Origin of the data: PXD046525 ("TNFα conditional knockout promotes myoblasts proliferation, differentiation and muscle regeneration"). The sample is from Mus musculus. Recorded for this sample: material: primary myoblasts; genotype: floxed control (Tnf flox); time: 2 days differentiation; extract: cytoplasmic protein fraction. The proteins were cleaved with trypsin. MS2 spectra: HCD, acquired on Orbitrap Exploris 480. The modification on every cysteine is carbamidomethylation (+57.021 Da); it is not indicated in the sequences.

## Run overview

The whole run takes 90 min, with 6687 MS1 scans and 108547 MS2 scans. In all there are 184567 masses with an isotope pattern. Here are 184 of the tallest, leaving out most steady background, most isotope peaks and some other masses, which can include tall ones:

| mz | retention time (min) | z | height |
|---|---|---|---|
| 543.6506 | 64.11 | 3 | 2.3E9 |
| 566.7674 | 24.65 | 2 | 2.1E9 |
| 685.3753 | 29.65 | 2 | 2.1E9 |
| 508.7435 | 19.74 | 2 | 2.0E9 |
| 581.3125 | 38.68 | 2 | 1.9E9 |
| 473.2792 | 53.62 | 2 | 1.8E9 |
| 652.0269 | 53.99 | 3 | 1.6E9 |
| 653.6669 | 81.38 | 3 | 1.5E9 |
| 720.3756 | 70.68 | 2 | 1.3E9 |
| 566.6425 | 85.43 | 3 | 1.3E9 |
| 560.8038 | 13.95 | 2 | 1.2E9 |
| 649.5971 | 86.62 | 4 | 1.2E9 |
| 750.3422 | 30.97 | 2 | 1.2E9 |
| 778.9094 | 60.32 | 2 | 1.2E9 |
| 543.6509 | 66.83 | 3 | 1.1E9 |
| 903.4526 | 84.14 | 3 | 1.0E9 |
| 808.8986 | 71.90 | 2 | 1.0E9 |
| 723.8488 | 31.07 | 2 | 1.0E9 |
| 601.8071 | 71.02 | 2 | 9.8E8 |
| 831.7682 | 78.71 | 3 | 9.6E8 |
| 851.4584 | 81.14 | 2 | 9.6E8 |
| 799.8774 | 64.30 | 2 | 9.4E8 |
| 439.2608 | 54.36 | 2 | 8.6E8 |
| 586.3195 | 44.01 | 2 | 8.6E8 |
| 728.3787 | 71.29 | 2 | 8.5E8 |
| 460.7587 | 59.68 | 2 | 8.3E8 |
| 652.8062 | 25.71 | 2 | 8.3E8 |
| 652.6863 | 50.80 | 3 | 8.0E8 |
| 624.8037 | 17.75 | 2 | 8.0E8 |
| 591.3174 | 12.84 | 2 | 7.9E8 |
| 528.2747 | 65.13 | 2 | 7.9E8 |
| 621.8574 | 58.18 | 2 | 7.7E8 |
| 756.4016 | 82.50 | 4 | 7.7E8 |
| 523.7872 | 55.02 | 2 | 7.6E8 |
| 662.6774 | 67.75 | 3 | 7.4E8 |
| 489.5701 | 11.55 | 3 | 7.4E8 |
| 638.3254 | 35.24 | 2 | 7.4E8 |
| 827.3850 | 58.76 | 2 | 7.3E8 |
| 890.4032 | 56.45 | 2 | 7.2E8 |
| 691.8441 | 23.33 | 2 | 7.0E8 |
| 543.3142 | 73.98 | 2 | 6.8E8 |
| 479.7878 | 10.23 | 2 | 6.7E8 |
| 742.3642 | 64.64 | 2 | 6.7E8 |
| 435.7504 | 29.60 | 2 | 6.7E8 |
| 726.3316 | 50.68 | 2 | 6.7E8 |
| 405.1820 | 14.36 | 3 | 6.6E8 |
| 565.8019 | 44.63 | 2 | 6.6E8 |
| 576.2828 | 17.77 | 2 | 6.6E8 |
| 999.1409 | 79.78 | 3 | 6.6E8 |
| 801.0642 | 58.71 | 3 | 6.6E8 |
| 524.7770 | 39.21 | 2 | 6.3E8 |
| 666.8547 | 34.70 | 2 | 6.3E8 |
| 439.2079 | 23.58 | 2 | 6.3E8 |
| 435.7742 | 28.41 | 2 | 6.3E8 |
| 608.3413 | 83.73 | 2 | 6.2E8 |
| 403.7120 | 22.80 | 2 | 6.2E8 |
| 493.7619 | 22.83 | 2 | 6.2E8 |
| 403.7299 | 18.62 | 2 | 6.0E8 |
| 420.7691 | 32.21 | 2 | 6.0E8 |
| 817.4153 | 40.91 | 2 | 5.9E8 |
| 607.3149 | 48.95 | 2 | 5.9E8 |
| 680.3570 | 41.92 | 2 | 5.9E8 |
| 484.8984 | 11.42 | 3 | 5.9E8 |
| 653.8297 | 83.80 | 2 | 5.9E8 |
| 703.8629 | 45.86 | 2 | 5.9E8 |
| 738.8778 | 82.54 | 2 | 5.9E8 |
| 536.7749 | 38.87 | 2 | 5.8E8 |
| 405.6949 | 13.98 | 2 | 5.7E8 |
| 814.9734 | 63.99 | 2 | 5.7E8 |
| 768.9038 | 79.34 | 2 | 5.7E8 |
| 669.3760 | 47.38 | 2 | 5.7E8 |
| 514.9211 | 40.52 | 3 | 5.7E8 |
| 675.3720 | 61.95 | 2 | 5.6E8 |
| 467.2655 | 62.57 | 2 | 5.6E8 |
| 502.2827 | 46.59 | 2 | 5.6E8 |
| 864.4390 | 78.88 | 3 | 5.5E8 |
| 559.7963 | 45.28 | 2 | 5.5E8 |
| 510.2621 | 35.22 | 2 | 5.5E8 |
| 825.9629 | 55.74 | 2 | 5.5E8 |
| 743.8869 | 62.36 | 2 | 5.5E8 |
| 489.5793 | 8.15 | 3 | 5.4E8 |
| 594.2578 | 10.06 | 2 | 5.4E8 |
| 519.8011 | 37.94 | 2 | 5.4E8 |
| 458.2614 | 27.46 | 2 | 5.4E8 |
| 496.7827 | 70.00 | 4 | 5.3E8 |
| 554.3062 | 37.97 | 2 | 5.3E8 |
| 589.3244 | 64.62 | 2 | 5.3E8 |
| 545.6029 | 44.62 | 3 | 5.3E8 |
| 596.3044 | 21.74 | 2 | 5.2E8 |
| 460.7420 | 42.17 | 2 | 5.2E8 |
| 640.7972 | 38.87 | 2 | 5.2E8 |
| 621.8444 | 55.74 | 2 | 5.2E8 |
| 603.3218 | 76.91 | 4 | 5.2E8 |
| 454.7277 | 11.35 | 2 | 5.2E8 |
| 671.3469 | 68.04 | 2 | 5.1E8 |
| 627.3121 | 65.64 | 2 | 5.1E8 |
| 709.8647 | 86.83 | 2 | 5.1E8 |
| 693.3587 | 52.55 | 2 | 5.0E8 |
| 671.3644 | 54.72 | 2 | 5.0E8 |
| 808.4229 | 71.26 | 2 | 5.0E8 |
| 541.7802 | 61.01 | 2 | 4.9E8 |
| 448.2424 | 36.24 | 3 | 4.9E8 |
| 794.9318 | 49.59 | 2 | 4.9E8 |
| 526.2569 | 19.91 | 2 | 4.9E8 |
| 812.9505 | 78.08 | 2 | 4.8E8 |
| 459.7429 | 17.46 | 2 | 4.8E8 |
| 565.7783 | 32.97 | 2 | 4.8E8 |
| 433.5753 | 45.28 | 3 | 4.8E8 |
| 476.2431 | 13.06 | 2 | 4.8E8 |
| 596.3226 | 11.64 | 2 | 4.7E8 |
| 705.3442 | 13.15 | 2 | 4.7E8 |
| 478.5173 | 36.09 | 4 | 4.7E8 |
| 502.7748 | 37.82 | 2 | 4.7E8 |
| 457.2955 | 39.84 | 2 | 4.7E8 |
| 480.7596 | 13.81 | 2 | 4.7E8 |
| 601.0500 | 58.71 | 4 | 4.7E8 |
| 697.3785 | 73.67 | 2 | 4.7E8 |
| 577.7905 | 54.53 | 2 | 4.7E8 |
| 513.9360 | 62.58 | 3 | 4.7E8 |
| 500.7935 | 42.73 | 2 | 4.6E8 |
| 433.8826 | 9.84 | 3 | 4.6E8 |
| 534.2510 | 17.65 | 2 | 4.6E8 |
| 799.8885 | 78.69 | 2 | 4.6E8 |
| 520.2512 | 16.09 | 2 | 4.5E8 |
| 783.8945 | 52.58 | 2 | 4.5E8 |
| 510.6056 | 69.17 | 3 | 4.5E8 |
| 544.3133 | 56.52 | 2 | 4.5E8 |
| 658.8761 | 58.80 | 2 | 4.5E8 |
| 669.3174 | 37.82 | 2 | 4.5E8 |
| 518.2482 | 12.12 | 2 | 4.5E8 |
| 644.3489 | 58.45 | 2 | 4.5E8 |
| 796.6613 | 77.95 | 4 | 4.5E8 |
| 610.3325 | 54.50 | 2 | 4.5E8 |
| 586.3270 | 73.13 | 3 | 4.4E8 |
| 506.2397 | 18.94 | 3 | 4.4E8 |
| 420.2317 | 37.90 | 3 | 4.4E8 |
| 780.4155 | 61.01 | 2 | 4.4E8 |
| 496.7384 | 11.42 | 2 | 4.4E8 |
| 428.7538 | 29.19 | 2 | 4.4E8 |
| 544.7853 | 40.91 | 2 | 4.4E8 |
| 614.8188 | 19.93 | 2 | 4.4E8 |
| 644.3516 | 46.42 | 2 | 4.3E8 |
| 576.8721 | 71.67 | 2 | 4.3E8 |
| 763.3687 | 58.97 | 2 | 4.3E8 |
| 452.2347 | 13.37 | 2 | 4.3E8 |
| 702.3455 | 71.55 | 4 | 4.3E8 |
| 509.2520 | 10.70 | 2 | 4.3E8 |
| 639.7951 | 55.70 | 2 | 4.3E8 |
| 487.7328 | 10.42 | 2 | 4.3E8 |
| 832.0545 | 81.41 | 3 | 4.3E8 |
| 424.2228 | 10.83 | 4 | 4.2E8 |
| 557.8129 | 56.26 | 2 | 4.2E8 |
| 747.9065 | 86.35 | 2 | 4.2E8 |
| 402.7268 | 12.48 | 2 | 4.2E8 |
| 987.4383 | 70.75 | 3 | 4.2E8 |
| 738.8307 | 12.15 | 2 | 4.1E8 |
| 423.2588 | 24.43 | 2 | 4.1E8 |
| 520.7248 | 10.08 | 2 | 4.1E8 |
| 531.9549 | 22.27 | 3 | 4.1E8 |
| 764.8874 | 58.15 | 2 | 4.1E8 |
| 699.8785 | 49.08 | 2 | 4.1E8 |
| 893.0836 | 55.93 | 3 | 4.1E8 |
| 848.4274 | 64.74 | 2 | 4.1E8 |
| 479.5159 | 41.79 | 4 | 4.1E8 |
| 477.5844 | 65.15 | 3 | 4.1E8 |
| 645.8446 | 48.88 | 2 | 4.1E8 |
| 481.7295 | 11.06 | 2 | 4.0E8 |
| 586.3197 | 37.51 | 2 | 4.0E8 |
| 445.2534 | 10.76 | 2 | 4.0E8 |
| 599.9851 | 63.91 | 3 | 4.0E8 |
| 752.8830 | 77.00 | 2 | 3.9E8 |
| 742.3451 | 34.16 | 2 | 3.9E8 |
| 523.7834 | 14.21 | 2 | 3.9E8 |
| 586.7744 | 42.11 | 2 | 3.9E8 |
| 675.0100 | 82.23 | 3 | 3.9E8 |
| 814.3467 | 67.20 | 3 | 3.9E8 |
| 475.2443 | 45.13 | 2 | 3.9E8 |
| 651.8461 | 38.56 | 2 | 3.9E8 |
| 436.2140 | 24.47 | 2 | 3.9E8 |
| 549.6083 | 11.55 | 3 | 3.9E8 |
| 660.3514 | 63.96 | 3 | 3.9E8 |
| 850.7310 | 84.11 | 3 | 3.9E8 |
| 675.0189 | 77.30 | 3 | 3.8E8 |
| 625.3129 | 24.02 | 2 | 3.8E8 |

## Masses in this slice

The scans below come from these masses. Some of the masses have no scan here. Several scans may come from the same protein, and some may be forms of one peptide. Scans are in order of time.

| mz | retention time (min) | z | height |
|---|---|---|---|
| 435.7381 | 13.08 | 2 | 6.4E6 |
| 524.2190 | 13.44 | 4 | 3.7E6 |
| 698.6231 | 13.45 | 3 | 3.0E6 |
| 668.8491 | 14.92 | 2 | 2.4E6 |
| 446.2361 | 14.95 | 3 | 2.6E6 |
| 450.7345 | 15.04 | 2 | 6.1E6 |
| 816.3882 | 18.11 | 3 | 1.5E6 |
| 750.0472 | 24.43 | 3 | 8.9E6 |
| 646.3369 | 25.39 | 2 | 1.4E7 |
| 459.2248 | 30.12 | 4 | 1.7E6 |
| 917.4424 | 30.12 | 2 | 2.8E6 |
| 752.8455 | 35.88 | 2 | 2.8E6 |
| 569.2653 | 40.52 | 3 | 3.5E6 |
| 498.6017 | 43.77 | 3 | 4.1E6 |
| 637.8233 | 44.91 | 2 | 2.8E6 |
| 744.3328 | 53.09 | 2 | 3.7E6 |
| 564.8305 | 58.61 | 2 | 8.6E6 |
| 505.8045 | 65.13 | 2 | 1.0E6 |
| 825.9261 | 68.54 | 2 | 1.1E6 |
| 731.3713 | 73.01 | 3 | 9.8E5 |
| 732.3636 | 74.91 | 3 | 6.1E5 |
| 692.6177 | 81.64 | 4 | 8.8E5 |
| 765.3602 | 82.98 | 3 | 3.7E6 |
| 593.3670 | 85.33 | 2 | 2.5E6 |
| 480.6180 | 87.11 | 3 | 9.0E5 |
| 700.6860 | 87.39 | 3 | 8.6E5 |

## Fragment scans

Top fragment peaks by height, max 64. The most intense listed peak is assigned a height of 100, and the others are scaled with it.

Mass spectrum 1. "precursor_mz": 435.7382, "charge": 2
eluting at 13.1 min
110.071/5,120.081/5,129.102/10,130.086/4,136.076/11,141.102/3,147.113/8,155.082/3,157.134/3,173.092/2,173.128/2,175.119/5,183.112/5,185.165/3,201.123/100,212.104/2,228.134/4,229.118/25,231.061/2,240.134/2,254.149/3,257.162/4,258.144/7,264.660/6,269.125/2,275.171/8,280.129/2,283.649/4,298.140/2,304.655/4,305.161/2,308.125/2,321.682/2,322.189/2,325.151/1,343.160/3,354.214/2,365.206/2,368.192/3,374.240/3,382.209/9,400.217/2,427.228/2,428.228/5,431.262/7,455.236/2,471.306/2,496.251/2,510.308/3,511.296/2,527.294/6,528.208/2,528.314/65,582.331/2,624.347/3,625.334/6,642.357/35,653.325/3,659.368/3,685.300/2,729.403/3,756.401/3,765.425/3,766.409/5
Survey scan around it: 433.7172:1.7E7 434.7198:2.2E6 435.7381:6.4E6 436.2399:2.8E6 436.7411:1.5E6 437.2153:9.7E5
Annotation: 129.102 (y1-18) | 130.086 (y1-17) | 147.113 (y1) | 155.082 (internal PG) | 201.123 (a2) | 212.104 (internal NP) | 228.134 (internal LN) | 229.118 (b2) | 254.149 (internal PGV) | 257.162 (y2-18) | 258.144 (y2-17) | 264.660 (y5(2+)) | 269.125 (internal NPG) | 275.171 (y2) | 321.682 (y6(2+)) | 325.151 (b3-18) | 343.160 (b3) | 368.192 (internal NPGV) | 374.240 (y3) | 382.209 (internal LNPG) | 427.228 (parent-17(2+)) | 431.262 (y4) | 528.314 (y5) | 625.334 (y6-17) | 642.357 (y6)
Peptide candidates:
#1 DLNPGVQK [99%]
Protein: LIM and cysteine-rich domains protein 1 (Lmcd1, Q8VEE1)

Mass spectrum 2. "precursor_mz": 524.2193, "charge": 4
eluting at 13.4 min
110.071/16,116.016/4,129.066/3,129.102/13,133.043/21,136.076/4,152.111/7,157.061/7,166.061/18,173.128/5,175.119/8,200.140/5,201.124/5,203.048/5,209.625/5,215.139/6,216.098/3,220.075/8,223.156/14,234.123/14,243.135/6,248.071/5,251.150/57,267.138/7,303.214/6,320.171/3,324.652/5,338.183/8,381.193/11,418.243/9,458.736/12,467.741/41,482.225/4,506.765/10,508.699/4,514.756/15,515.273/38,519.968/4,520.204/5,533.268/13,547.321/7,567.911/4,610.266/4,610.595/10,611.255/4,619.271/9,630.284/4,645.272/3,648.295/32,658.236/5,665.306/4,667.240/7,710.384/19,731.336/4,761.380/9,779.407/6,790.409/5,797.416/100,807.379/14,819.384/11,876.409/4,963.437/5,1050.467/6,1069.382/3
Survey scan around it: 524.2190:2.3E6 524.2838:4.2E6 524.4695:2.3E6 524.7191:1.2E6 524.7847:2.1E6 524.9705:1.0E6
Annotation: 110.071 (imm(H)) | 129.102 (y1-18) | 133.043 (a1) | 152.111 (y2(2+)) | 209.625 (y3(2+)) | 220.075 (a2) | 248.071 (b2) | 267.138 (y4(2+)) | 303.214 (y2) | 324.652 (y5(2+)) | 381.193 (y6(2+)) | 418.243 (y3) | 482.225 (y8(2+)) | 519.968 (parent-17(4+)) | 533.268 (y4) | 630.284 (y5-18) | 645.272 (y16(3+)) | 648.295 (y5) | 658.236 (b11-18(2+)) | 667.240 (b11(2+)) | 761.380 (y6) | 876.409 (y7) | 963.437 (y8) | 1050.467 (y9)
Peptide candidates:
#1 CSQEEHCLSSDLDDDRK [99%]
Protein: LIM and cysteine-rich domains protein 1 (Lmcd1, Q8VEE1)

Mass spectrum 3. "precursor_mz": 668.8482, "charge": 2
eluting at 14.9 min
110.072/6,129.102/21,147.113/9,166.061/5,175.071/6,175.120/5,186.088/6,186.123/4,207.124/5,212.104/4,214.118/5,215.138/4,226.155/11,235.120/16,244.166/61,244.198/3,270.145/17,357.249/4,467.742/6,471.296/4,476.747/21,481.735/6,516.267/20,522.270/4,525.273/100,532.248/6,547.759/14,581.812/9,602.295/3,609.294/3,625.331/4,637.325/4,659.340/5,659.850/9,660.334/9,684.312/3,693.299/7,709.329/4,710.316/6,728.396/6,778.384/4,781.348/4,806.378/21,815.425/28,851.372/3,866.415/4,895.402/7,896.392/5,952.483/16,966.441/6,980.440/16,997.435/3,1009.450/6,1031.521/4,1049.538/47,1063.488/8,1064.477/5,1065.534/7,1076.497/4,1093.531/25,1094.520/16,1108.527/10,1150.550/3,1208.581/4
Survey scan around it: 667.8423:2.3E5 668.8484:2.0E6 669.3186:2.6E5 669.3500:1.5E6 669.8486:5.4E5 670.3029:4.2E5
Annotation: 110.072 (imm(H)) | 129.102 (y1-18) | 147.113 (y1) | 175.071 (b2) | 207.124 (internal PH-28) | 226.155 (y2-18) | 235.120 (internal PH) | 244.166 (y2) | 270.145 (b3-18) | 357.249 (y3) | 467.742 (y8-18(2+)) | 471.296 (y4) | 476.747 (y8(2+)) | 516.267 (y9-18(2+)) | 522.270 (b5) | 525.273 (y9(2+)) | 581.812 (y10(2+)) | 609.294 (b6) | 625.331 (y11(2+)) | 659.850 (parent-18(2+)) | 660.334 (parent-17(2+)) | 693.299 (internal PHSQEN) | 728.396 (y6) | 815.425 (y7) | 952.483 (y8) | 980.440 (b9) | 1031.521 (y9-18) | 1049.538 (y9) | 1065.534 (a10) | 1076.497 (b10-17) | 1093.531 (b10)
Peptide candidates:
#1 SSLPHSQENLPK [99%]
Protein: Interferon regulatory factor 3 (Irf3, P70671)

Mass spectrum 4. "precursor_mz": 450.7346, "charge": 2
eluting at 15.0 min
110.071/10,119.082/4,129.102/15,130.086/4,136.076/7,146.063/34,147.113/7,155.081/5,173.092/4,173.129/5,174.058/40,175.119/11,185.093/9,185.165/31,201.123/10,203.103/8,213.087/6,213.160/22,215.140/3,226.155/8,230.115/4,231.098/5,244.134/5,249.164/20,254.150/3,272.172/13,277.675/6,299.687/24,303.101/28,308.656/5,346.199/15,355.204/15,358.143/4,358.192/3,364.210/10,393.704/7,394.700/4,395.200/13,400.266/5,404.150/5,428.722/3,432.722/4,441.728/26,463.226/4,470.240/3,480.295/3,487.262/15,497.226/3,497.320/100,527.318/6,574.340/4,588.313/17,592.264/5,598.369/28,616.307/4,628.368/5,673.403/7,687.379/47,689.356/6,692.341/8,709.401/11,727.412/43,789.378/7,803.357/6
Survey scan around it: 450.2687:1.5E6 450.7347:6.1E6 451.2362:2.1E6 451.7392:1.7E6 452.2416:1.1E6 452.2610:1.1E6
Annotation: 146.063 (a1) | 174.058 (b1) | 175.119 (y1) | 203.103 (internal ET-28) | 213.087 (internal ET-18) | 226.155 (internal PK) | 231.098 (internal ET) | 249.164 (y4(2+)) | 272.172 (y2) | 299.687 (y5(2+)) | 303.101 (b2) | 355.204 (y6-18(2+)) | 364.210 (y6(2+)) | 400.266 (y3) | 404.150 (b3) | 441.728 (parent-18(2+)) | 480.295 (y4-17) | 497.320 (y4) | 598.369 (y5) | 709.401 (y6-18) | 727.412 (y6)
Peptide candidates:
#1 [Acetyl]-METPKPR [99%]
Protein: Interferon regulatory factor 3 (Irf3, P70671)

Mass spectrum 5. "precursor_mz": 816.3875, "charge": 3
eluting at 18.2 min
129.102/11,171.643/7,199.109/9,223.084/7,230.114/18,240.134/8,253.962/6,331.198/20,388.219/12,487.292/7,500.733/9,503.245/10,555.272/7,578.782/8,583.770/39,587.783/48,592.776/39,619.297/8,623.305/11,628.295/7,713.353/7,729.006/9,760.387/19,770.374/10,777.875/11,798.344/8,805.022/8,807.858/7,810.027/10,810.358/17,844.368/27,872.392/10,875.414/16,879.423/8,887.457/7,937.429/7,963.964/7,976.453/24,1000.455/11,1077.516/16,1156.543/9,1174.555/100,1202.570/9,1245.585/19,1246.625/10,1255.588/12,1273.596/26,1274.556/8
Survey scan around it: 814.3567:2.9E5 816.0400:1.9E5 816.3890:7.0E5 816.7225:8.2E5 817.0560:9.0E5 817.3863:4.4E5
Annotation: 129.102 (y1-18) | 199.109 (internal PT) | 230.114 (b2) | 331.198 (y3) | 500.733 (b9(2+)) | 503.245 (y5) | 578.782 (y12-18(2+)) | 587.783 (y12(2+)) | 592.776 (b11-18(2+)) | 623.305 (y13(2+)) | 628.295 (b12-18(2+)) | 713.353 (b6) | 760.387 (y8) | 770.374 (b7) | 777.875 (b15-18(2+)) | 875.414 (y9) | 963.964 (b19-18(2+)) | 976.453 (y10) | 1000.455 (b9) | 1077.516 (y11) | 1156.543 (y12-18) | 1174.555 (y12) | 1202.570 (b11) | 1245.585 (y13) | 1255.588 (b12-18) | 1273.596 (b12)
Peptide candidates:
#1 TQEKPEGTETTAPTTN[Deamidated]GSLGDPSK [98%]
Protein: LIM and cysteine-rich domains protein 1 (Lmcd1, Q8VEE1)

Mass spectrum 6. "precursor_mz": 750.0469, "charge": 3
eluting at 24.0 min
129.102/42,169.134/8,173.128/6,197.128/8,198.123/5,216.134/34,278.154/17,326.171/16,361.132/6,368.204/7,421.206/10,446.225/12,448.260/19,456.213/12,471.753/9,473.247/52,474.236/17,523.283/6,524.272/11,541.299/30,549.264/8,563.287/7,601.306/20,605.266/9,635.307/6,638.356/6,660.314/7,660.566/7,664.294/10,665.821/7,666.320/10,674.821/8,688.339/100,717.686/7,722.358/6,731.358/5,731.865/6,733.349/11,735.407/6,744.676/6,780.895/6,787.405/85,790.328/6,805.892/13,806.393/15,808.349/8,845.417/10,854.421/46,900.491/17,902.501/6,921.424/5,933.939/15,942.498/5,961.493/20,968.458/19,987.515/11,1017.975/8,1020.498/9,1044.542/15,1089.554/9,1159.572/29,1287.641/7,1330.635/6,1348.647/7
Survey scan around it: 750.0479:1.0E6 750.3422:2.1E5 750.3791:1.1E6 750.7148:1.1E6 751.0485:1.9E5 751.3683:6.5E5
Annotation: 169.134 (internal PV-28) | 197.128 (internal PV) | 198.123 (b2-18) | 216.134 (b2) | 326.171 (internal PVE) | 368.204 (b7(2+)) | 421.206 (internal EPPP) | 456.213 (y4-17) | 473.247 (y4) | 523.283 (b5-18) | 524.272 (b5-17) | 541.299 (b5) | 549.264 (internal PPPEQ) | 601.306 (y5) | 635.307 (y12-18(2+)) | 638.356 (b6) | 664.294 (internal PPPEQN[Deamidated]) | 665.821 (b13-18(2+)) | 666.320 (b13-17(2+)) | 674.821 (b13(2+)) | 688.339 (y6) | 722.358 (b14-18(2+)) | 731.358 (b14(2+)) | 731.865 (b14(2+) iso1) | 735.407 (b7) | 780.895 (b15(2+)) | 787.405 (y7) | 805.892 (y15(2+)) | 806.393 (y15(2+) iso1) | 845.417 (y16-18(2+)) | 854.421 (y16(2+)) | 900.491 (y8) | 961.493 (b9) | 968.458 (y18(2+)) | 987.515 (y9) | 1044.542 (y10) | 1089.554 (b10) | 1159.572 (y11) | 1287.641 (y12) | 1330.635 (b13-18) | 1348.647 (b13)
Peptide candidates:
#1 SKPVEPPPEQN[Deamidated]GSIVSQPNSR [98%]
Protein: Synaptosomal-associated protein 29 (Snap29, Q9ERB0)

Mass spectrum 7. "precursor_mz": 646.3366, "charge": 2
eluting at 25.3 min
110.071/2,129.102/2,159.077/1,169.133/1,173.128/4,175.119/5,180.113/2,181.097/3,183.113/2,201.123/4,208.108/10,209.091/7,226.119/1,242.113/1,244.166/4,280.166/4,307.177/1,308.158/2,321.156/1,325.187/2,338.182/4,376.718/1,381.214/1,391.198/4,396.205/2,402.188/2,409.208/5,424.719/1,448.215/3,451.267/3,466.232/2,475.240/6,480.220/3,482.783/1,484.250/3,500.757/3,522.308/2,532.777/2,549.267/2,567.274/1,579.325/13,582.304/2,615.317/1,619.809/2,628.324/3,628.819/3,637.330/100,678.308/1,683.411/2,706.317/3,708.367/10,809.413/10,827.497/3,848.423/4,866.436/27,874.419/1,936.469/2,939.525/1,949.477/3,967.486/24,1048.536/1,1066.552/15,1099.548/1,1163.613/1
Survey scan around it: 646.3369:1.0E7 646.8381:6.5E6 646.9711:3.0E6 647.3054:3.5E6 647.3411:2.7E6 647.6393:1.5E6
Annotation: 159.077 (internal TG) | 173.128 (internal VT-28) | 175.119 (y1) | 183.113 (internal VT-18) | 201.123 (internal VT) | 208.108 (b2-18) | 209.091 (b2-17) | 226.119 (b2) | 307.177 (b3-18) | 308.158 (b3-17) | 321.156 (y2-17) | 325.187 (b3) | 338.182 (y2) | 396.205 (y7-18(2+)) | 409.208 (b4-17) | 424.719 (y8-18(2+)) | 451.267 (y3) | 466.232 (b5-17) | 475.240 (y9-18(2+)) | 484.250 (y9(2+)) | 522.308 (y4) | 567.274 (b6-17) | 579.325 (y5) | 582.304 (y11(2+)) | 637.330 (parent-18(2+)) | 708.367 (y6) | 809.413 (y7) | 848.423 (y8-18) | 866.436 (y8) | 936.469 (b10-18) | 949.477 (y9-18) | 967.486 (y9) | 1048.536 (y10-18) | 1066.552 (y10) | 1099.548 (b11-18) | 1163.613 (y11)
Peptide candidates:
#1 QPVTGTEGALYR [99%]
Protein: LIM and cysteine-rich domains protein 1 (Lmcd1, Q8VEE1)

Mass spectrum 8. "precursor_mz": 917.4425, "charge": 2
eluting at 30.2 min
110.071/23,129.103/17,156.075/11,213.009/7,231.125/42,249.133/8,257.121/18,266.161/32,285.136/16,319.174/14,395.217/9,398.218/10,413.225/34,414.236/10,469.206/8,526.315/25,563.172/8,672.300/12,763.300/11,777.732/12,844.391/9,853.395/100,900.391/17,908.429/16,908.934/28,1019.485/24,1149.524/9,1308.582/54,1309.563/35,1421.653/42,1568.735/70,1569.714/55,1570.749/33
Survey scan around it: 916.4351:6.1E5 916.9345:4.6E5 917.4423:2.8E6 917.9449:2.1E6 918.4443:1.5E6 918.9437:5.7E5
Annotation: 110.071 (imm(H)) | 249.133 (b2-17) | 266.161 (b2) | 285.136 (internal HF) | 319.174 (y3) | 395.217 (b3-18) | 398.218 (internal HFI) | 413.225 (b3) | 526.315 (b4) | 844.391 (y14-18(2+)) | 853.395 (y14(2+)) | 908.429 (parent-18(2+)) | 908.934 (parent-17(2+)) | 1019.485 (y9) | 1308.582 (y11) | 1421.653 (y12) | 1568.735 (y13)
Peptide candidates:
#1 KHFICEGCEQLLSGR [90%]
Protein: LIM and cysteine-rich domains protein 1 (Lmcd1, Q8VEE1)

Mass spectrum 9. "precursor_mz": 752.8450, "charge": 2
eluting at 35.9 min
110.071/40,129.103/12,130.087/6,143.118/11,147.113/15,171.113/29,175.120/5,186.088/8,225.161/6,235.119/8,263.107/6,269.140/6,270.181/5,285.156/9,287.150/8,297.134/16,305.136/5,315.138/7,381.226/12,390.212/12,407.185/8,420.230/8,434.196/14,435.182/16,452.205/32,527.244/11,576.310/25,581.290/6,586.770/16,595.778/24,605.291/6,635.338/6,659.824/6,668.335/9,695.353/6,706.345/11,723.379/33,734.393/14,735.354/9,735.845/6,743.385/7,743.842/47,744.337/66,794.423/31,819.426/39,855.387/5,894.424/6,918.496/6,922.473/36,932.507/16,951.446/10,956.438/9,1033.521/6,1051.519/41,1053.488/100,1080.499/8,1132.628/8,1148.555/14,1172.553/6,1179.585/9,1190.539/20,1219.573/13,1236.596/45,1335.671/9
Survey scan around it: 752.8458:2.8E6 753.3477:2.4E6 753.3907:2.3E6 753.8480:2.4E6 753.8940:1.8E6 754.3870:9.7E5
Annotation: 110.071 (imm(H)) | 129.103 (y1-18) | 130.087 (y1-17) | 147.113 (y1) | 235.119 (internal HP) | 287.150 (a2) | 297.134 (b2-18) | 420.230 (y3) | 434.196 (b3-18) | 435.182 (b3-17) | 452.205 (b3) | 527.244 (y8(2+)) | 586.770 (y9-18(2+)) | 595.778 (y9(2+)) | 695.353 (y5) | 743.842 (parent-18(2+)) | 744.337 (parent-17(2+)) | 855.387 (y6) | 956.438 (y7) | 1053.488 (y8) | 1172.553 (y9-18) | 1190.539 (y9)
Peptide candidates:
#1 QWHPTCFQCIK [99%]
Protein: LIM and cysteine-rich domains protein 1 (Lmcd1, Q8VEE1)
Looks chimeric with: VAVGQEQAFSVNTR (2+, m/z 753.38): 171.113 (b2) | 175.120 (y1) | 270.181 (b3) | 390.212 (y3) | 576.310 (y5) | 723.379 (y6) | 922.473 (y8) | 1051.519 (y9) | 1179.585 (y10) | 1236.596 (y11) | 1335.671 (y12)

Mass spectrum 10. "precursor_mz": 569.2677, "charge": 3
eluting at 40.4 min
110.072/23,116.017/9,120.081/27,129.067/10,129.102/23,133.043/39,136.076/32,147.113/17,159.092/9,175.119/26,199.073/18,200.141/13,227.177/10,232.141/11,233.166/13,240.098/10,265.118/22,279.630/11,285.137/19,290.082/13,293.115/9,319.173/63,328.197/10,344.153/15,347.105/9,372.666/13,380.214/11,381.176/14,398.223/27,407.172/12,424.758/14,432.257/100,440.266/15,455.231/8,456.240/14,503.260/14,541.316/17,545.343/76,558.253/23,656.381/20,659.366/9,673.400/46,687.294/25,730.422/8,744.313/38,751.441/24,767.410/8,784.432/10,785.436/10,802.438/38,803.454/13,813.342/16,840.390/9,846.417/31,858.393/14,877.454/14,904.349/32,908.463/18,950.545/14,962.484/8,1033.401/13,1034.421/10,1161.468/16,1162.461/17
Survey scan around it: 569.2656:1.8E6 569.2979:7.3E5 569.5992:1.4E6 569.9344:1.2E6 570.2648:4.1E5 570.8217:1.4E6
Against scan 8, the neutral mass is about 128.09 Da lighter. Recurring here: that scan's y3. Moved by the same mass: scan 8's b3 to 285.137 (b2 here), b4 to 398.223 (b3 here).
Annotation: 110.072 (imm(H)) | 120.081 (imm(F)) | 133.043 (imm(C(cam))) | 175.119 (y1) | 227.177 (internal LL) | 232.141 (y2) | 279.630 (b4(2+)) | 285.137 (b2) | 290.082 (internal CE) | 319.173 (y3) | 328.197 (y6-18(2+)) | 344.153 (b5(2+)) | 347.105 (internal CEG) | 372.666 (b6(2+)) | 380.214 (b3-18) | 398.223 (b3) | 432.257 (y4) | 545.343 (y5) | 558.253 (b4) | 656.381 (y6-17) | 673.400 (y6) | 687.294 (b5) | 744.313 (b6) | 784.432 (y7-18) | 802.438 (y7) | 904.349 (b7) | 962.484 (y8) | 1033.401 (b8) | 1161.468 (b9)
Peptide candidates:
#1 HFICEGCEQLLSGR [99%]
Protein: LIM and cysteine-rich domains protein 1 (Lmcd1, Q8VEE1)

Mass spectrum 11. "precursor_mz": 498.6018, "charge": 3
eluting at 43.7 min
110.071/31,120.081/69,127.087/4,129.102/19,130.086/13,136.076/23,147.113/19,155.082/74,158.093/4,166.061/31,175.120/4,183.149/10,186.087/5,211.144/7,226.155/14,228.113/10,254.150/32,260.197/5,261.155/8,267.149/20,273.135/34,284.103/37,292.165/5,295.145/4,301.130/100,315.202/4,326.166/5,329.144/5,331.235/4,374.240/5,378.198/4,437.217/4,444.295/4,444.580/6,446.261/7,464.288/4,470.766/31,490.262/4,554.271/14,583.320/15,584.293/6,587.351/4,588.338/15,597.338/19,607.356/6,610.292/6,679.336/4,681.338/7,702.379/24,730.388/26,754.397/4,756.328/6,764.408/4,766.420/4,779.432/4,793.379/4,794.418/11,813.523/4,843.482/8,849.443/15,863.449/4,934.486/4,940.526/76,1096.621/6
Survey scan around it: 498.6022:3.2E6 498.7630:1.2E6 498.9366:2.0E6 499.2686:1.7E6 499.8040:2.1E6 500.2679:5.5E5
Annotation: 110.071 (imm(H)) | 120.081 (imm(F)) | 127.087 (internal PG-28) | 129.102 (y1-18) | 130.086 (y1-17) | 136.076 (imm(Y)) | 147.113 (y1) | 155.082 (internal PG) | 183.149 (internal PI-28) | 211.144 (internal PI) | 254.150 (internal PGV) | 260.197 (y2) | 273.135 (a2) | 292.165 (y5(2+)) | 301.130 (b2) | 326.166 (b6(2+)) | 331.235 (y3) | 437.217 (internal HDAL) | 446.261 (y4) | 464.288 (internal PGVPI) | 470.766 (y8(2+)) | 554.271 (b5) | 583.320 (y5) | 588.338 (y11-18(2+)) | 597.338 (y11(2+)) | 681.338 (internal PIFHDA) | 730.388 (y6) | 764.408 (b7) | 940.526 (y8) | 1096.621 (y10)
Peptide candidates:
#1 YHPGVPIFHDALK [99%]
Protein: Integrin beta-1-binding protein 2 (Itgb1bp2, Q9R000)
Looks chimeric with: FFDNVINK (2+, m/z 498.76): 261.155 (y2) | 295.145 (b2) | 374.240 (y3) | 587.351 (y5) | 702.379 (y6) | 849.443 (y7)

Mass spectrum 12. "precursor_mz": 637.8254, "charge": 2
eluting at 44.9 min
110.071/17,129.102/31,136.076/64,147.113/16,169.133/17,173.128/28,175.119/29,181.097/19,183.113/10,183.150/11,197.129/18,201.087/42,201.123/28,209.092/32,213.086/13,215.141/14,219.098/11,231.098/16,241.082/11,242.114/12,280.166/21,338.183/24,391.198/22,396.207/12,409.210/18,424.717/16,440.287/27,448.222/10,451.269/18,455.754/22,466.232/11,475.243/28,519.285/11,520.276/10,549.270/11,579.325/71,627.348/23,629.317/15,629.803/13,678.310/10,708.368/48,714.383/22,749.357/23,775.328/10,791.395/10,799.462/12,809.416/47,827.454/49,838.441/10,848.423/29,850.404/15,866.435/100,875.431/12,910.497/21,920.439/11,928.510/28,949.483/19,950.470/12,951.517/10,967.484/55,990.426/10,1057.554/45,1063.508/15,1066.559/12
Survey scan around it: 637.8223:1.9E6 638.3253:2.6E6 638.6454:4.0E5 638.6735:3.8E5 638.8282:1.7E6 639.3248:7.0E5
Compared with scan 7, the neutral mass is about 17.02 Da lighter. Recurring here: scan 7's y2, y3, y5, y6, y7, y8, y9 and y10. Shifted by that mass: that scan's b2 to 209.092.
Annotation: 136.076 (imm(Y)) | 169.133 (internal PV-28) | 173.128 (internal VT-28) | 175.119 (y1) | 181.097 (a2) | 183.113 (internal VT-18) | 197.129 (internal PV) | 201.123 (internal VT) | 209.092 (b2) | 213.086 (internal TE-18) | 231.098 (internal TE) | 280.166 (a3) | 338.183 (y2) | 391.198 (b4-18) | 396.207 (y7-18(2+)) | 409.210 (b4) | 424.717 (y8-18(2+)) | 448.222 (b5-18) | 451.269 (y3) | 466.232 (b5) | 475.243 (y9-18(2+)) | 549.270 (b6-18) | 579.325 (y5) | 678.310 (b7-18) | 708.368 (y6) | 809.416 (y7) | 848.423 (y8-18) | 866.435 (y8) | 920.439 (b10-17) | 967.484 (y9) | 1066.559 (y10)
Peptide candidates:
#1 [Gln->pyro-Glu]-QPVTGTEGALYR [99%]
Protein: LIM and cysteine-rich domains protein 1 (Lmcd1, Q8VEE1)

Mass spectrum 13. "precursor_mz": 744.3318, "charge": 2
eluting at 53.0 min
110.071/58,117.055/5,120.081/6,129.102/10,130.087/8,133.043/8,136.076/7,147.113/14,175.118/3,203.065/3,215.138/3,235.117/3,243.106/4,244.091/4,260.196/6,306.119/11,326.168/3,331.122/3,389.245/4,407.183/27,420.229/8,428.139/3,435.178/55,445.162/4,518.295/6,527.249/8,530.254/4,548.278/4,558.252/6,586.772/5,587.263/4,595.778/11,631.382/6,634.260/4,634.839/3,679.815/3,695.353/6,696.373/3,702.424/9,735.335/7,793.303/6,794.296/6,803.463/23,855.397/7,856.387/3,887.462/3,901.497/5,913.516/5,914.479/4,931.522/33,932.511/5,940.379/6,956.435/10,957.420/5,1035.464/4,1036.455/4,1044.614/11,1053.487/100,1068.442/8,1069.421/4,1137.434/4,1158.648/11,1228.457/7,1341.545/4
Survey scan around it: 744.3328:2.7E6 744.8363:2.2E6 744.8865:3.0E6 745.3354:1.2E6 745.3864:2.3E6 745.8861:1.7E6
Against scan 9, this peptide measures about 17.03 Da lighter. The peaks in common include scan 9's y1, y3, y5, y6, y7, y8, y8(2+) and y9(2+). Moved by the same mass: scan 9's b3 to 435.178.
Annotation: 110.071 (imm(H)) | 120.081 (imm(F)) | 129.102 (y1-18) | 130.087 (y1-17) | 133.043 (imm(C(cam))) | 147.113 (y1) | 260.196 (y2) | 407.183 (a3) | 420.229 (y3) | 435.178 (b3) | 527.249 (y8(2+)) | 548.278 (y4) | 586.772 (y9-18(2+)) | 587.263 (y9-17(2+)) | 595.778 (y9(2+)) | 679.815 (y10-18(2+)) | 695.353 (y5) | 735.335 (parent-18(2+)) | 793.303 (b6) | 794.296 (internal PTCFQC) | 855.397 (y6) | 940.379 (b7) | 956.435 (y7) | 1035.464 (y8-18) | 1036.455 (y8-17) | 1053.487 (y8) | 1068.442 (b8) | 1228.457 (b9) | 1341.545 (b10)
Peptide candidates:
#1 [Gln->pyro-Glu]-QWHPTCFQCIK [99%]
Protein: LIM and cysteine-rich domains protein 1 (Lmcd1, Q8VEE1)
Looks chimeric with: SDQNLQTALELTR (2+, m/z 744.89): 175.118 (y1) | 203.065 (b2) | 518.295 (y4) | 558.252 (b5) | 631.382 (y5) | 803.463 (y7) | 931.522 (y8) | 1158.648 (y10)

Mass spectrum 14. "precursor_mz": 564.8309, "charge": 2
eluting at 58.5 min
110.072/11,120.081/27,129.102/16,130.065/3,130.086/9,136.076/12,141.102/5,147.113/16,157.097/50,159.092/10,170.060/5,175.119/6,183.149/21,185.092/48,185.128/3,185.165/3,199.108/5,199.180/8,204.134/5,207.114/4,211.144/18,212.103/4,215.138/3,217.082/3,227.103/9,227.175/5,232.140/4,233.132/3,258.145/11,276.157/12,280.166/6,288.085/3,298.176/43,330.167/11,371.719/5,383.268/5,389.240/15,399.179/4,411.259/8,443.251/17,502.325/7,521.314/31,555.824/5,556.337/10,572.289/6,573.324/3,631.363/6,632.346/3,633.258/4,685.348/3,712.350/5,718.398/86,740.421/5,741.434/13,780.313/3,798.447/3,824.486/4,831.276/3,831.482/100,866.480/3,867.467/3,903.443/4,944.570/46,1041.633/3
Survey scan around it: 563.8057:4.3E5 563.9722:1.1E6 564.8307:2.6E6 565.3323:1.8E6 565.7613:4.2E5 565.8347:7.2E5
Annotation: 129.102 (y1-18) | 130.086 (y1-17) | 147.113 (y1) | 157.097 (a2) | 183.149 (internal PI-28) | 185.092 (b2) | 199.180 (internal II-28) | 211.144 (internal PI) | 217.082 (internal SE) | 227.175 (internal II) | 258.145 (y2-18) | 276.157 (y2) | 280.166 (b3-18) | 298.176 (b3) | 330.167 (internal ISE) | 383.268 (a4) | 389.240 (y3) | 411.259 (b4) | 443.251 (internal IISE) | 502.325 (y4) | 521.314 (y9(2+)) | 555.824 (parent-18(2+)) | 631.363 (y5) | 718.398 (y6) | 740.421 (b7) | 831.482 (y7) | 944.570 (y8)
Peptide candidates:
#1 SPIISEIIEK [99%]
Protein: Complex I assembly factor TMEM126B, mitochondrial (Tmem126b, Q9D1R1)

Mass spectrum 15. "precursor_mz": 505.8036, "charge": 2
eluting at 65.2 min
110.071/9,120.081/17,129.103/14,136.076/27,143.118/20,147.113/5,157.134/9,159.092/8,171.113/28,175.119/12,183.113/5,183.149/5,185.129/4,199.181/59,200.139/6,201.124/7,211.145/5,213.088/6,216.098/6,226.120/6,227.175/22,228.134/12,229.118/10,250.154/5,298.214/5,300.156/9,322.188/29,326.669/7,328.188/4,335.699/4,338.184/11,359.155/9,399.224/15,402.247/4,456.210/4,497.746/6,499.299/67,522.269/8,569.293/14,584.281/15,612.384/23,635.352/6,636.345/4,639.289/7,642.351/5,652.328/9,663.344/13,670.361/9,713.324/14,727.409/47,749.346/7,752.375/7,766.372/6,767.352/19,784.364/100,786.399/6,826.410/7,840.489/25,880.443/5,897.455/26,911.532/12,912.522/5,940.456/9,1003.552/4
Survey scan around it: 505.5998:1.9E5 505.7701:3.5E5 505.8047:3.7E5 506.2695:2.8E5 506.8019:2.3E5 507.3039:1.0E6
Annotation: 143.118 (a2) | 171.113 (b2) | 175.119 (y1) | 228.134 (internal GLG) | 250.154 (y5(2+)) | 300.156 (internal AID) | 399.224 (b4) | 402.247 (y4) | 499.299 (y5) | 612.384 (y6) | 727.409 (y7) | 840.489 (y8) | 911.532 (y9)
Peptide candidates:
#1 VAIDLPGLGR [99%]
Protein: Putative protein-lysine deacylase ABHD14B (Abhd14b, Q8VCR7)

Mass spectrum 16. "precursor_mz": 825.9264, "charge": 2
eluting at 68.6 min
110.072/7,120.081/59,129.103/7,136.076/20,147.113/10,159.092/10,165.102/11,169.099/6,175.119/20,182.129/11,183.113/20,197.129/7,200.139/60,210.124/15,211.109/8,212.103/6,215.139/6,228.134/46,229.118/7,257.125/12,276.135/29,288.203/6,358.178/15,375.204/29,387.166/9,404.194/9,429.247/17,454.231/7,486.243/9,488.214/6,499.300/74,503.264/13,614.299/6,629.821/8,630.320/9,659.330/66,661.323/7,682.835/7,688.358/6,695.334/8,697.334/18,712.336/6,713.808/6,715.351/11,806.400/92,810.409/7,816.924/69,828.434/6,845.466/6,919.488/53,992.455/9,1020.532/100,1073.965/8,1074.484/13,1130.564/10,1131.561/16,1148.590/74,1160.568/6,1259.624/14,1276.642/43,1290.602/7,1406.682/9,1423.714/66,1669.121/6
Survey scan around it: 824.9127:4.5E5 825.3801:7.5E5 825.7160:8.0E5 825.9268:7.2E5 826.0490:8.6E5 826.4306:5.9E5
Annotation: 120.081 (imm(F)) | 175.119 (y1) | 197.129 (internal TL-18) | 200.139 (a2) | 210.124 (b2-18) | 211.109 (b2-17) | 212.103 (internal PGG) | 215.139 (internal TL) | 228.134 (b2) | 257.125 (internal QQ) | 276.135 (internal FQ) | 288.203 (y2) | 358.178 (b3-17) | 375.204 (b3) | 404.194 (internal FQQ) | 499.300 (y5) | 503.264 (b4) | 614.299 (b5-17) | 629.821 (y11-18(2+)) | 630.320 (y11-17(2+)) | 659.330 (y6) | 806.400 (y7) | 816.924 (parent-18(2+)) | 828.434 (b7-17) | 919.488 (y8) | 1020.532 (y9) | 1131.561 (y10-17) | 1148.590 (y10) | 1259.624 (y11-17) | 1276.642 (y11) | 1406.682 (y12-17) | 1423.714 (y12)
Peptide candidates:
#1 QVFQQTLFCPGGLR [99%]
Protein: Interferon regulatory factor 3 (Irf3, P70671)

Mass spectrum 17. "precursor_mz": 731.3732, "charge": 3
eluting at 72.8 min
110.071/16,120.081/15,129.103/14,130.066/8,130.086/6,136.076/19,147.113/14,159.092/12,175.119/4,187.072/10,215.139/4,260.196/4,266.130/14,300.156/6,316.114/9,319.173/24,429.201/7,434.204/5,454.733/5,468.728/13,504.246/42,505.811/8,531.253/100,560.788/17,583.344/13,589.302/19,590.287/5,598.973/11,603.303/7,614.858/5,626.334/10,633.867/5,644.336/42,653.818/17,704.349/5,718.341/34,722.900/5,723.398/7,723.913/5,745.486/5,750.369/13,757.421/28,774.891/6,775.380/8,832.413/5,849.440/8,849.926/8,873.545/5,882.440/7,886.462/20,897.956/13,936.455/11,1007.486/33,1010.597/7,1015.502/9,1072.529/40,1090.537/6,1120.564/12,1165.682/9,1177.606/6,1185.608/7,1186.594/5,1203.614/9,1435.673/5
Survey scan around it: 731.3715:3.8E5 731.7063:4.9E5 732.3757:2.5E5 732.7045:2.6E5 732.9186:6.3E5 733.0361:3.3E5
Annotation: 110.071 (imm(H)) | 120.081 (imm(F)) | 159.092 (imm(W)) | 175.119 (y1) | 187.072 (internal GE) | 266.130 (y5(2+)) | 300.156 (internal LGE) | 316.114 (internal GEE) | 319.173 (y3) | 429.201 (internal LGEE) | 434.204 (y4) | 468.728 (b8(2+)) | 504.246 (b9(2+)) | 531.253 (y5) | 560.788 (b10(2+)) | 589.302 (b11(2+)) | 603.303 (b6) | 644.336 (y6) | 653.818 (b12(2+)) | 718.341 (b13(2+)) | 750.369 (b7) | 757.421 (y7) | 774.891 (b14(2+)) | 886.462 (y8) | 936.455 (b8) | 1007.486 (b9) | 1015.502 (y9) | 1072.529 (y10) | 1120.564 (b10) | 1185.608 (y11) | 1435.673 (b13)
Peptide candidates:
#1 LGHSHAFWALGEELLPDSGR [90%]
Protein: Interferon regulatory factor 3 (Irf3, P70671)

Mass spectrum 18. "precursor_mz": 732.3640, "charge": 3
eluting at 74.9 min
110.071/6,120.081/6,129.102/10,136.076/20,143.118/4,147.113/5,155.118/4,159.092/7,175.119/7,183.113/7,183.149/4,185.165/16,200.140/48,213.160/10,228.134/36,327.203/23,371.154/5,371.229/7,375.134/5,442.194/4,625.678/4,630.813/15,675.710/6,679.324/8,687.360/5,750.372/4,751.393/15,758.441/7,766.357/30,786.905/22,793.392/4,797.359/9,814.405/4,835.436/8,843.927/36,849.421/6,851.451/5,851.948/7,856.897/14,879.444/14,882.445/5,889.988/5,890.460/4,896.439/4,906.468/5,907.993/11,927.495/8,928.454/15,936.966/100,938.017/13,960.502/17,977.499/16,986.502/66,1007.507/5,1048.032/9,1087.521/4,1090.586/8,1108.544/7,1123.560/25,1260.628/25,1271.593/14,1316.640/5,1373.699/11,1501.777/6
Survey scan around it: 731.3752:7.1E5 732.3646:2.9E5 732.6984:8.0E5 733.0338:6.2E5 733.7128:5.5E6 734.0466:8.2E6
Annotation: 175.119 (y1) | 371.229 (b3) | 679.324 (y5) | 750.372 (b13-17(2+)) | 766.357 (y6) | 814.405 (b7) | 879.444 (y7) | 927.495 (b8) | 1007.507 (y8) | 1087.521 (b9) | 1108.544 (y9) | 1316.640 (b11)
Peptide candidates:
#1 KLEPQMSLCTQISMLEMR [99%]
Protein: Popeye domain-containing protein 1 (Popdc1, Q9ES83)

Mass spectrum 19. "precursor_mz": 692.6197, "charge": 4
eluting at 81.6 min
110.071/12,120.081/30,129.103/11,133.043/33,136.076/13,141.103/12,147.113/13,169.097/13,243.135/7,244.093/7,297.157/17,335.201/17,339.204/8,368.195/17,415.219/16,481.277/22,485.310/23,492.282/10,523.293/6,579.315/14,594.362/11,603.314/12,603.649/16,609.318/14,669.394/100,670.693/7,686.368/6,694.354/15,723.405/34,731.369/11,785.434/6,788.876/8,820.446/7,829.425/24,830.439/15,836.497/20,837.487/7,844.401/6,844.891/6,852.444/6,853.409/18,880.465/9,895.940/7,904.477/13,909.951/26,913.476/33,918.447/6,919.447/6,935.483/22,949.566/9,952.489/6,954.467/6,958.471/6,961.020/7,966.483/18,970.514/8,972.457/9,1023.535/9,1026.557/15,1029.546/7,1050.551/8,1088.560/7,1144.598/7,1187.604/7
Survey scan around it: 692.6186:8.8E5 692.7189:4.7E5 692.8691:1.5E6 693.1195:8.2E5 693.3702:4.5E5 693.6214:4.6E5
Annotation: 110.071 (imm(H)) | 129.103 (y1-18) | 133.043 (imm(C(cam))) | 141.103 (a2) | 147.113 (y1) | 169.097 (b2) | 243.135 (internal LE) | 297.157 (b3) | 335.201 (y6(2+)) | 339.204 (internal PLQ) | 368.195 (b4) | 415.219 (y7(2+)) | 481.277 (b5) | 485.310 (y4) | 594.362 (b6) | 609.318 (b17(3+)) | 669.394 (y6) | 723.405 (b7) | 731.369 (y13(2+)) | 788.876 (y14(2+)) | 829.425 (y7) | 836.497 (b8) | 844.401 (y15-18(2+)) | 844.891 (y15-17(2+)) | 853.409 (y15(2+)) | 904.477 (b17-18(2+)) | 909.951 (y16(2+)) | 913.476 (b17(2+)) | 949.566 (b9) | 961.020 (b18-18(2+)) | 966.483 (y17(2+)) | 1029.546 (y9) | 1187.604 (y11)
Peptide candidates:
#1 PAQALLELLLEDHHSASLCPSPLQK [99%]
Protein: Zinc finger FYVE domain-containing protein 26 (Zfyve26, Q5DU37)

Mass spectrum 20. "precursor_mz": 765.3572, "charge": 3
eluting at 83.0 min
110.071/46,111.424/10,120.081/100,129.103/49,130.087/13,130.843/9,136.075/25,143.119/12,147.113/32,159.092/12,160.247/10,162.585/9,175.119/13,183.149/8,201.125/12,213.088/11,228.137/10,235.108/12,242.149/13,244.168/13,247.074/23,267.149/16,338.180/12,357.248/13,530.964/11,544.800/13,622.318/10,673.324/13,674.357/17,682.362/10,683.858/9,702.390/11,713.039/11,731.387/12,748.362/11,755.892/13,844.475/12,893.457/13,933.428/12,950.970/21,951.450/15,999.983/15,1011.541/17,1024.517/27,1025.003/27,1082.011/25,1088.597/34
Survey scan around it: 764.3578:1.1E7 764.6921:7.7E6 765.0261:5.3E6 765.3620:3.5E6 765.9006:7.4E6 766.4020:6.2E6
Annotation: 110.071 (imm(H)) | 120.081 (imm(F)) | 129.103 (y1-18) | 130.087 (y1-17) | 147.113 (y1) | 247.074 (b2) | 357.248 (y3) | 544.800 (y10(2+)) | 731.387 (y7) | 844.475 (y8) | 893.457 (y15(2+)) | 950.970 (y16(2+)) | 1024.517 (y17(2+)) | 1082.011 (y18(2+)) | 1088.597 (y10)
Peptide candidates:
#1 MDFDEFFHHPFLDASTPIK [99%]
Protein: Serine/threonine-protein kinase ULK1 (Ulk1, O70405)

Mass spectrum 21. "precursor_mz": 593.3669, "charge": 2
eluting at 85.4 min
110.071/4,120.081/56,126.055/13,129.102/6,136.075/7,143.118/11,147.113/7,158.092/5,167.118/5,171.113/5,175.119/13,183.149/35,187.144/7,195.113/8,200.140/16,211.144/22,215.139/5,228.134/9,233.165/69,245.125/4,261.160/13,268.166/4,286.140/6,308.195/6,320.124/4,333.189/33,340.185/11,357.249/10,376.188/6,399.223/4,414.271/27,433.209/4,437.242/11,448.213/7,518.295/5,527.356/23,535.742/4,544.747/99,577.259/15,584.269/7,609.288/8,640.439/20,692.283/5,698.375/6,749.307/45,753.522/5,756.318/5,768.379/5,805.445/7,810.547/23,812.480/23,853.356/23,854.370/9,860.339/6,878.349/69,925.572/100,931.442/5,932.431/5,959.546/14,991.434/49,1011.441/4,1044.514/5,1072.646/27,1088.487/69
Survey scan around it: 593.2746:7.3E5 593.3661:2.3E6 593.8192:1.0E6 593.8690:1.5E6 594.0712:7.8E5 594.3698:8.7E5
Annotation: 120.081 (imm(F)) | 129.102 (y1-18) | 147.113 (y1) | 233.165 (a2) | 261.160 (b2) | 268.166 (internal LGP) | 286.140 (internal DGL) | 320.124 (internal FDG) | 357.249 (y3) | 376.188 (b3) | 399.223 (internal DGLI) | 414.271 (y4) | 433.209 (b4) | 527.356 (y5) | 640.439 (y6) | 753.522 (y7) | 810.547 (y8) | 925.572 (y9) | 1072.646 (y10)
Peptide candidates:
#1 LFDGLILGPLK [99%]
Protein: Interferon regulatory factor 3 (Irf3, P70671)

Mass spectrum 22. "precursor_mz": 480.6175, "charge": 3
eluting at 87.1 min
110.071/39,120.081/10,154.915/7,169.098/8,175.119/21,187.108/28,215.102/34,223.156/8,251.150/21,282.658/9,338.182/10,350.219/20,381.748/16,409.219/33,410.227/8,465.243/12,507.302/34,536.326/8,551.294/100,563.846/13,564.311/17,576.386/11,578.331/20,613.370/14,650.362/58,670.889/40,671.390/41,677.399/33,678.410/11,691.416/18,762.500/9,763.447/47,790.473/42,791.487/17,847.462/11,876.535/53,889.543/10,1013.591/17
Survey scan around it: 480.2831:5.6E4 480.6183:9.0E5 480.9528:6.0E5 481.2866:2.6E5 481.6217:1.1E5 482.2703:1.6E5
Annotation: 110.071 (imm(H)) | 175.119 (y1) | 187.108 (a2) | 215.102 (b2) | 223.156 (internal LH-28) | 251.150 (internal LH) | 282.658 (b5(2+)) | 338.182 (y2) | 350.219 (internal VLH) | 409.219 (y3) | 465.243 (internal DVLH) | 507.302 (y9(2+)) | 551.294 (y5) | 563.846 (y10(2+)) | 564.311 (b5) | 613.370 (y11(2+)) | 650.362 (y6) | 670.889 (y12(2+)) | 671.390 (y12(2+) iso1) | 677.399 (b6) | 763.447 (y7) | 790.473 (b7) | 876.535 (y8) | 889.543 (b8) | 1013.591 (y9)
Peptide candidates:
#1 VDVLHLLVAAAYR [99%]
Protein: Zinc finger FYVE domain-containing protein 26 (Zfyve26, Q5DU37)

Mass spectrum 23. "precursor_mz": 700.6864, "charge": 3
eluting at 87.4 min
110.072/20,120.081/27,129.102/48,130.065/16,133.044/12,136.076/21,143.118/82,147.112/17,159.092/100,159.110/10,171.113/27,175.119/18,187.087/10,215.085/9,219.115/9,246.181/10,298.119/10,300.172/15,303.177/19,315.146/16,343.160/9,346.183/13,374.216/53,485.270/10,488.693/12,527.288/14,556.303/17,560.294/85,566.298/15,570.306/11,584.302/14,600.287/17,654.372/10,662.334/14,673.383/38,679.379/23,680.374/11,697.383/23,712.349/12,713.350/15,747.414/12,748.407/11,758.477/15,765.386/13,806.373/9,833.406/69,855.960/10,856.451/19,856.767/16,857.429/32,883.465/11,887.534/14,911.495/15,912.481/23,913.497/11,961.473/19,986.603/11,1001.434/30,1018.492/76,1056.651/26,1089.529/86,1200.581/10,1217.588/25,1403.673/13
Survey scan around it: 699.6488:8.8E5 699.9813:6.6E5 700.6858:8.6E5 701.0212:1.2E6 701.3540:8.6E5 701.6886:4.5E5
Annotation: 133.044 (imm(C(cam))) | 143.118 (a2) | 159.092 (imm(W)) | 171.113 (b2) | 175.119 (y1) | 300.172 (internal LW) | 303.177 (y2) | 315.146 (internal WQ) | 343.160 (b4) | 374.216 (y3) | 560.294 (y4) | 566.298 (b7-18) | 584.302 (b7) | 673.383 (y5) | 679.379 (b8-18) | 680.374 (b8-17) | 697.383 (b8) | 833.406 (y6) | 883.465 (b9) | 961.473 (y7) | 1018.492 (y8) | 1089.529 (y9) | 1200.581 (y10-17) | 1217.588 (y10) | 1403.673 (y11)
Peptide candidates:
#1 GLGN[Deamidated]GLALWQAGQCLWAQR [95%]
Protein: Interferon regulatory factor 3 (Irf3, P70671)

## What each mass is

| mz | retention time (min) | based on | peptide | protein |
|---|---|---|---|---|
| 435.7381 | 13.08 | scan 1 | DLNPGVQK | Lmcd1 |
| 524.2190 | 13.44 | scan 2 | CSQEEHCLSSDLDDDRK | Lmcd1 |
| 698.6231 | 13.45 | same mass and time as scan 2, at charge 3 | CSQEEHCLSSDLDDDRK | Lmcd1 |
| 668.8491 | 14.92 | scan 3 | SSLPHSQENLPK | Irf3 |
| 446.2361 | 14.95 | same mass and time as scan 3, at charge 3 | SSLPHSQENLPK | Irf3 |
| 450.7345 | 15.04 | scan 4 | [Acetyl]-METPKPR | Irf3 |
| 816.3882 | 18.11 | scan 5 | TQEKPEGTETTAPTTN[Deamidated]GSLGDPSK | Lmcd1 |
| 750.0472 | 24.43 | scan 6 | SKPVEPPPEQN[Deamidated]GSIVSQPNSR | Snap29 |
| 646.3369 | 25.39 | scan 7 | QPVTGTEGALYR | Lmcd1 |
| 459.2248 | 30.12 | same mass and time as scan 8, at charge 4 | KHFICEGCEQLLSGR | Lmcd1 |
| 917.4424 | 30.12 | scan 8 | KHFICEGCEQLLSGR | Lmcd1 |
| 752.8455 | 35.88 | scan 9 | QWHPTCFQCIK | Lmcd1 |
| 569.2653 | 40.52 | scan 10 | HFICEGCEQLLSGR | Lmcd1 |
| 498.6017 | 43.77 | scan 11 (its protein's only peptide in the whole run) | YHPGVPIFHDALK | Itgb1bp2 (rests on one peptide) |
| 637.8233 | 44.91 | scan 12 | [Gln->pyro-Glu]-QPVTGTEGALYR | Lmcd1 |
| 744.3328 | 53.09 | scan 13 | [Gln->pyro-Glu]-QWHPTCFQCIK | Lmcd1 |
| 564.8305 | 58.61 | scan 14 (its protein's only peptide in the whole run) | SPIISEIIEK | Tmem126b (rests on one peptide) |
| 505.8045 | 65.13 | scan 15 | VAIDLPGLGR | Abhd14b |
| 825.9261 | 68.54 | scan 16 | QVFQQTLFCPGGLR | Irf3 |
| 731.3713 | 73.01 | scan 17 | LGHSHAFWALGEELLPDSGR | Irf3 |
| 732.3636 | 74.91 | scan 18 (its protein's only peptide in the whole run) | KLEPQMSLCTQISMLEMR | Popdc1 (rests on one peptide) |
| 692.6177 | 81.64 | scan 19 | PAQALLELLLEDHHSASLCPSPLQK | Zfyve26 |
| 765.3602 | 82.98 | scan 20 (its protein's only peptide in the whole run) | MDFDEFFHHPFLDASTPIK | Ulk1 (rests on one peptide) |
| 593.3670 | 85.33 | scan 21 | LFDGLILGPLK | Irf3 |
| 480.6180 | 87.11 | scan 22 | VDVLHLLVAAAYR | Zfyve26 |
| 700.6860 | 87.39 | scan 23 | GLGN[Deamidated]GLALWQAGQCLWAQR | Irf3 |

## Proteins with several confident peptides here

- Scans 1, 2, 5, 7, 8, 9, 10, 12 and 13: 7 peptides of LIM and cysteine-rich domains protein 1 (Lmcd1, Q8VEE1). These scans cover residues 7-14, 52-68, 142-153, 214-237, 267-277 and 331-345 of its 365 residues.
- Scans 3, 4, 16, 17, 21 and 23: 6 peptides of Interferon regulatory factor 3 (Irf3, P70671). These scans cover residues 1-7, 130-152, 208-221 and 260-298 of its 419 residues.
- Scans 19 and 22: 2 peptides of Zinc finger FYVE domain-containing protein 26 (Zfyve26, Q5DU37). These scans cover residues 161-185 and 1999-2011 of its 2529 residues.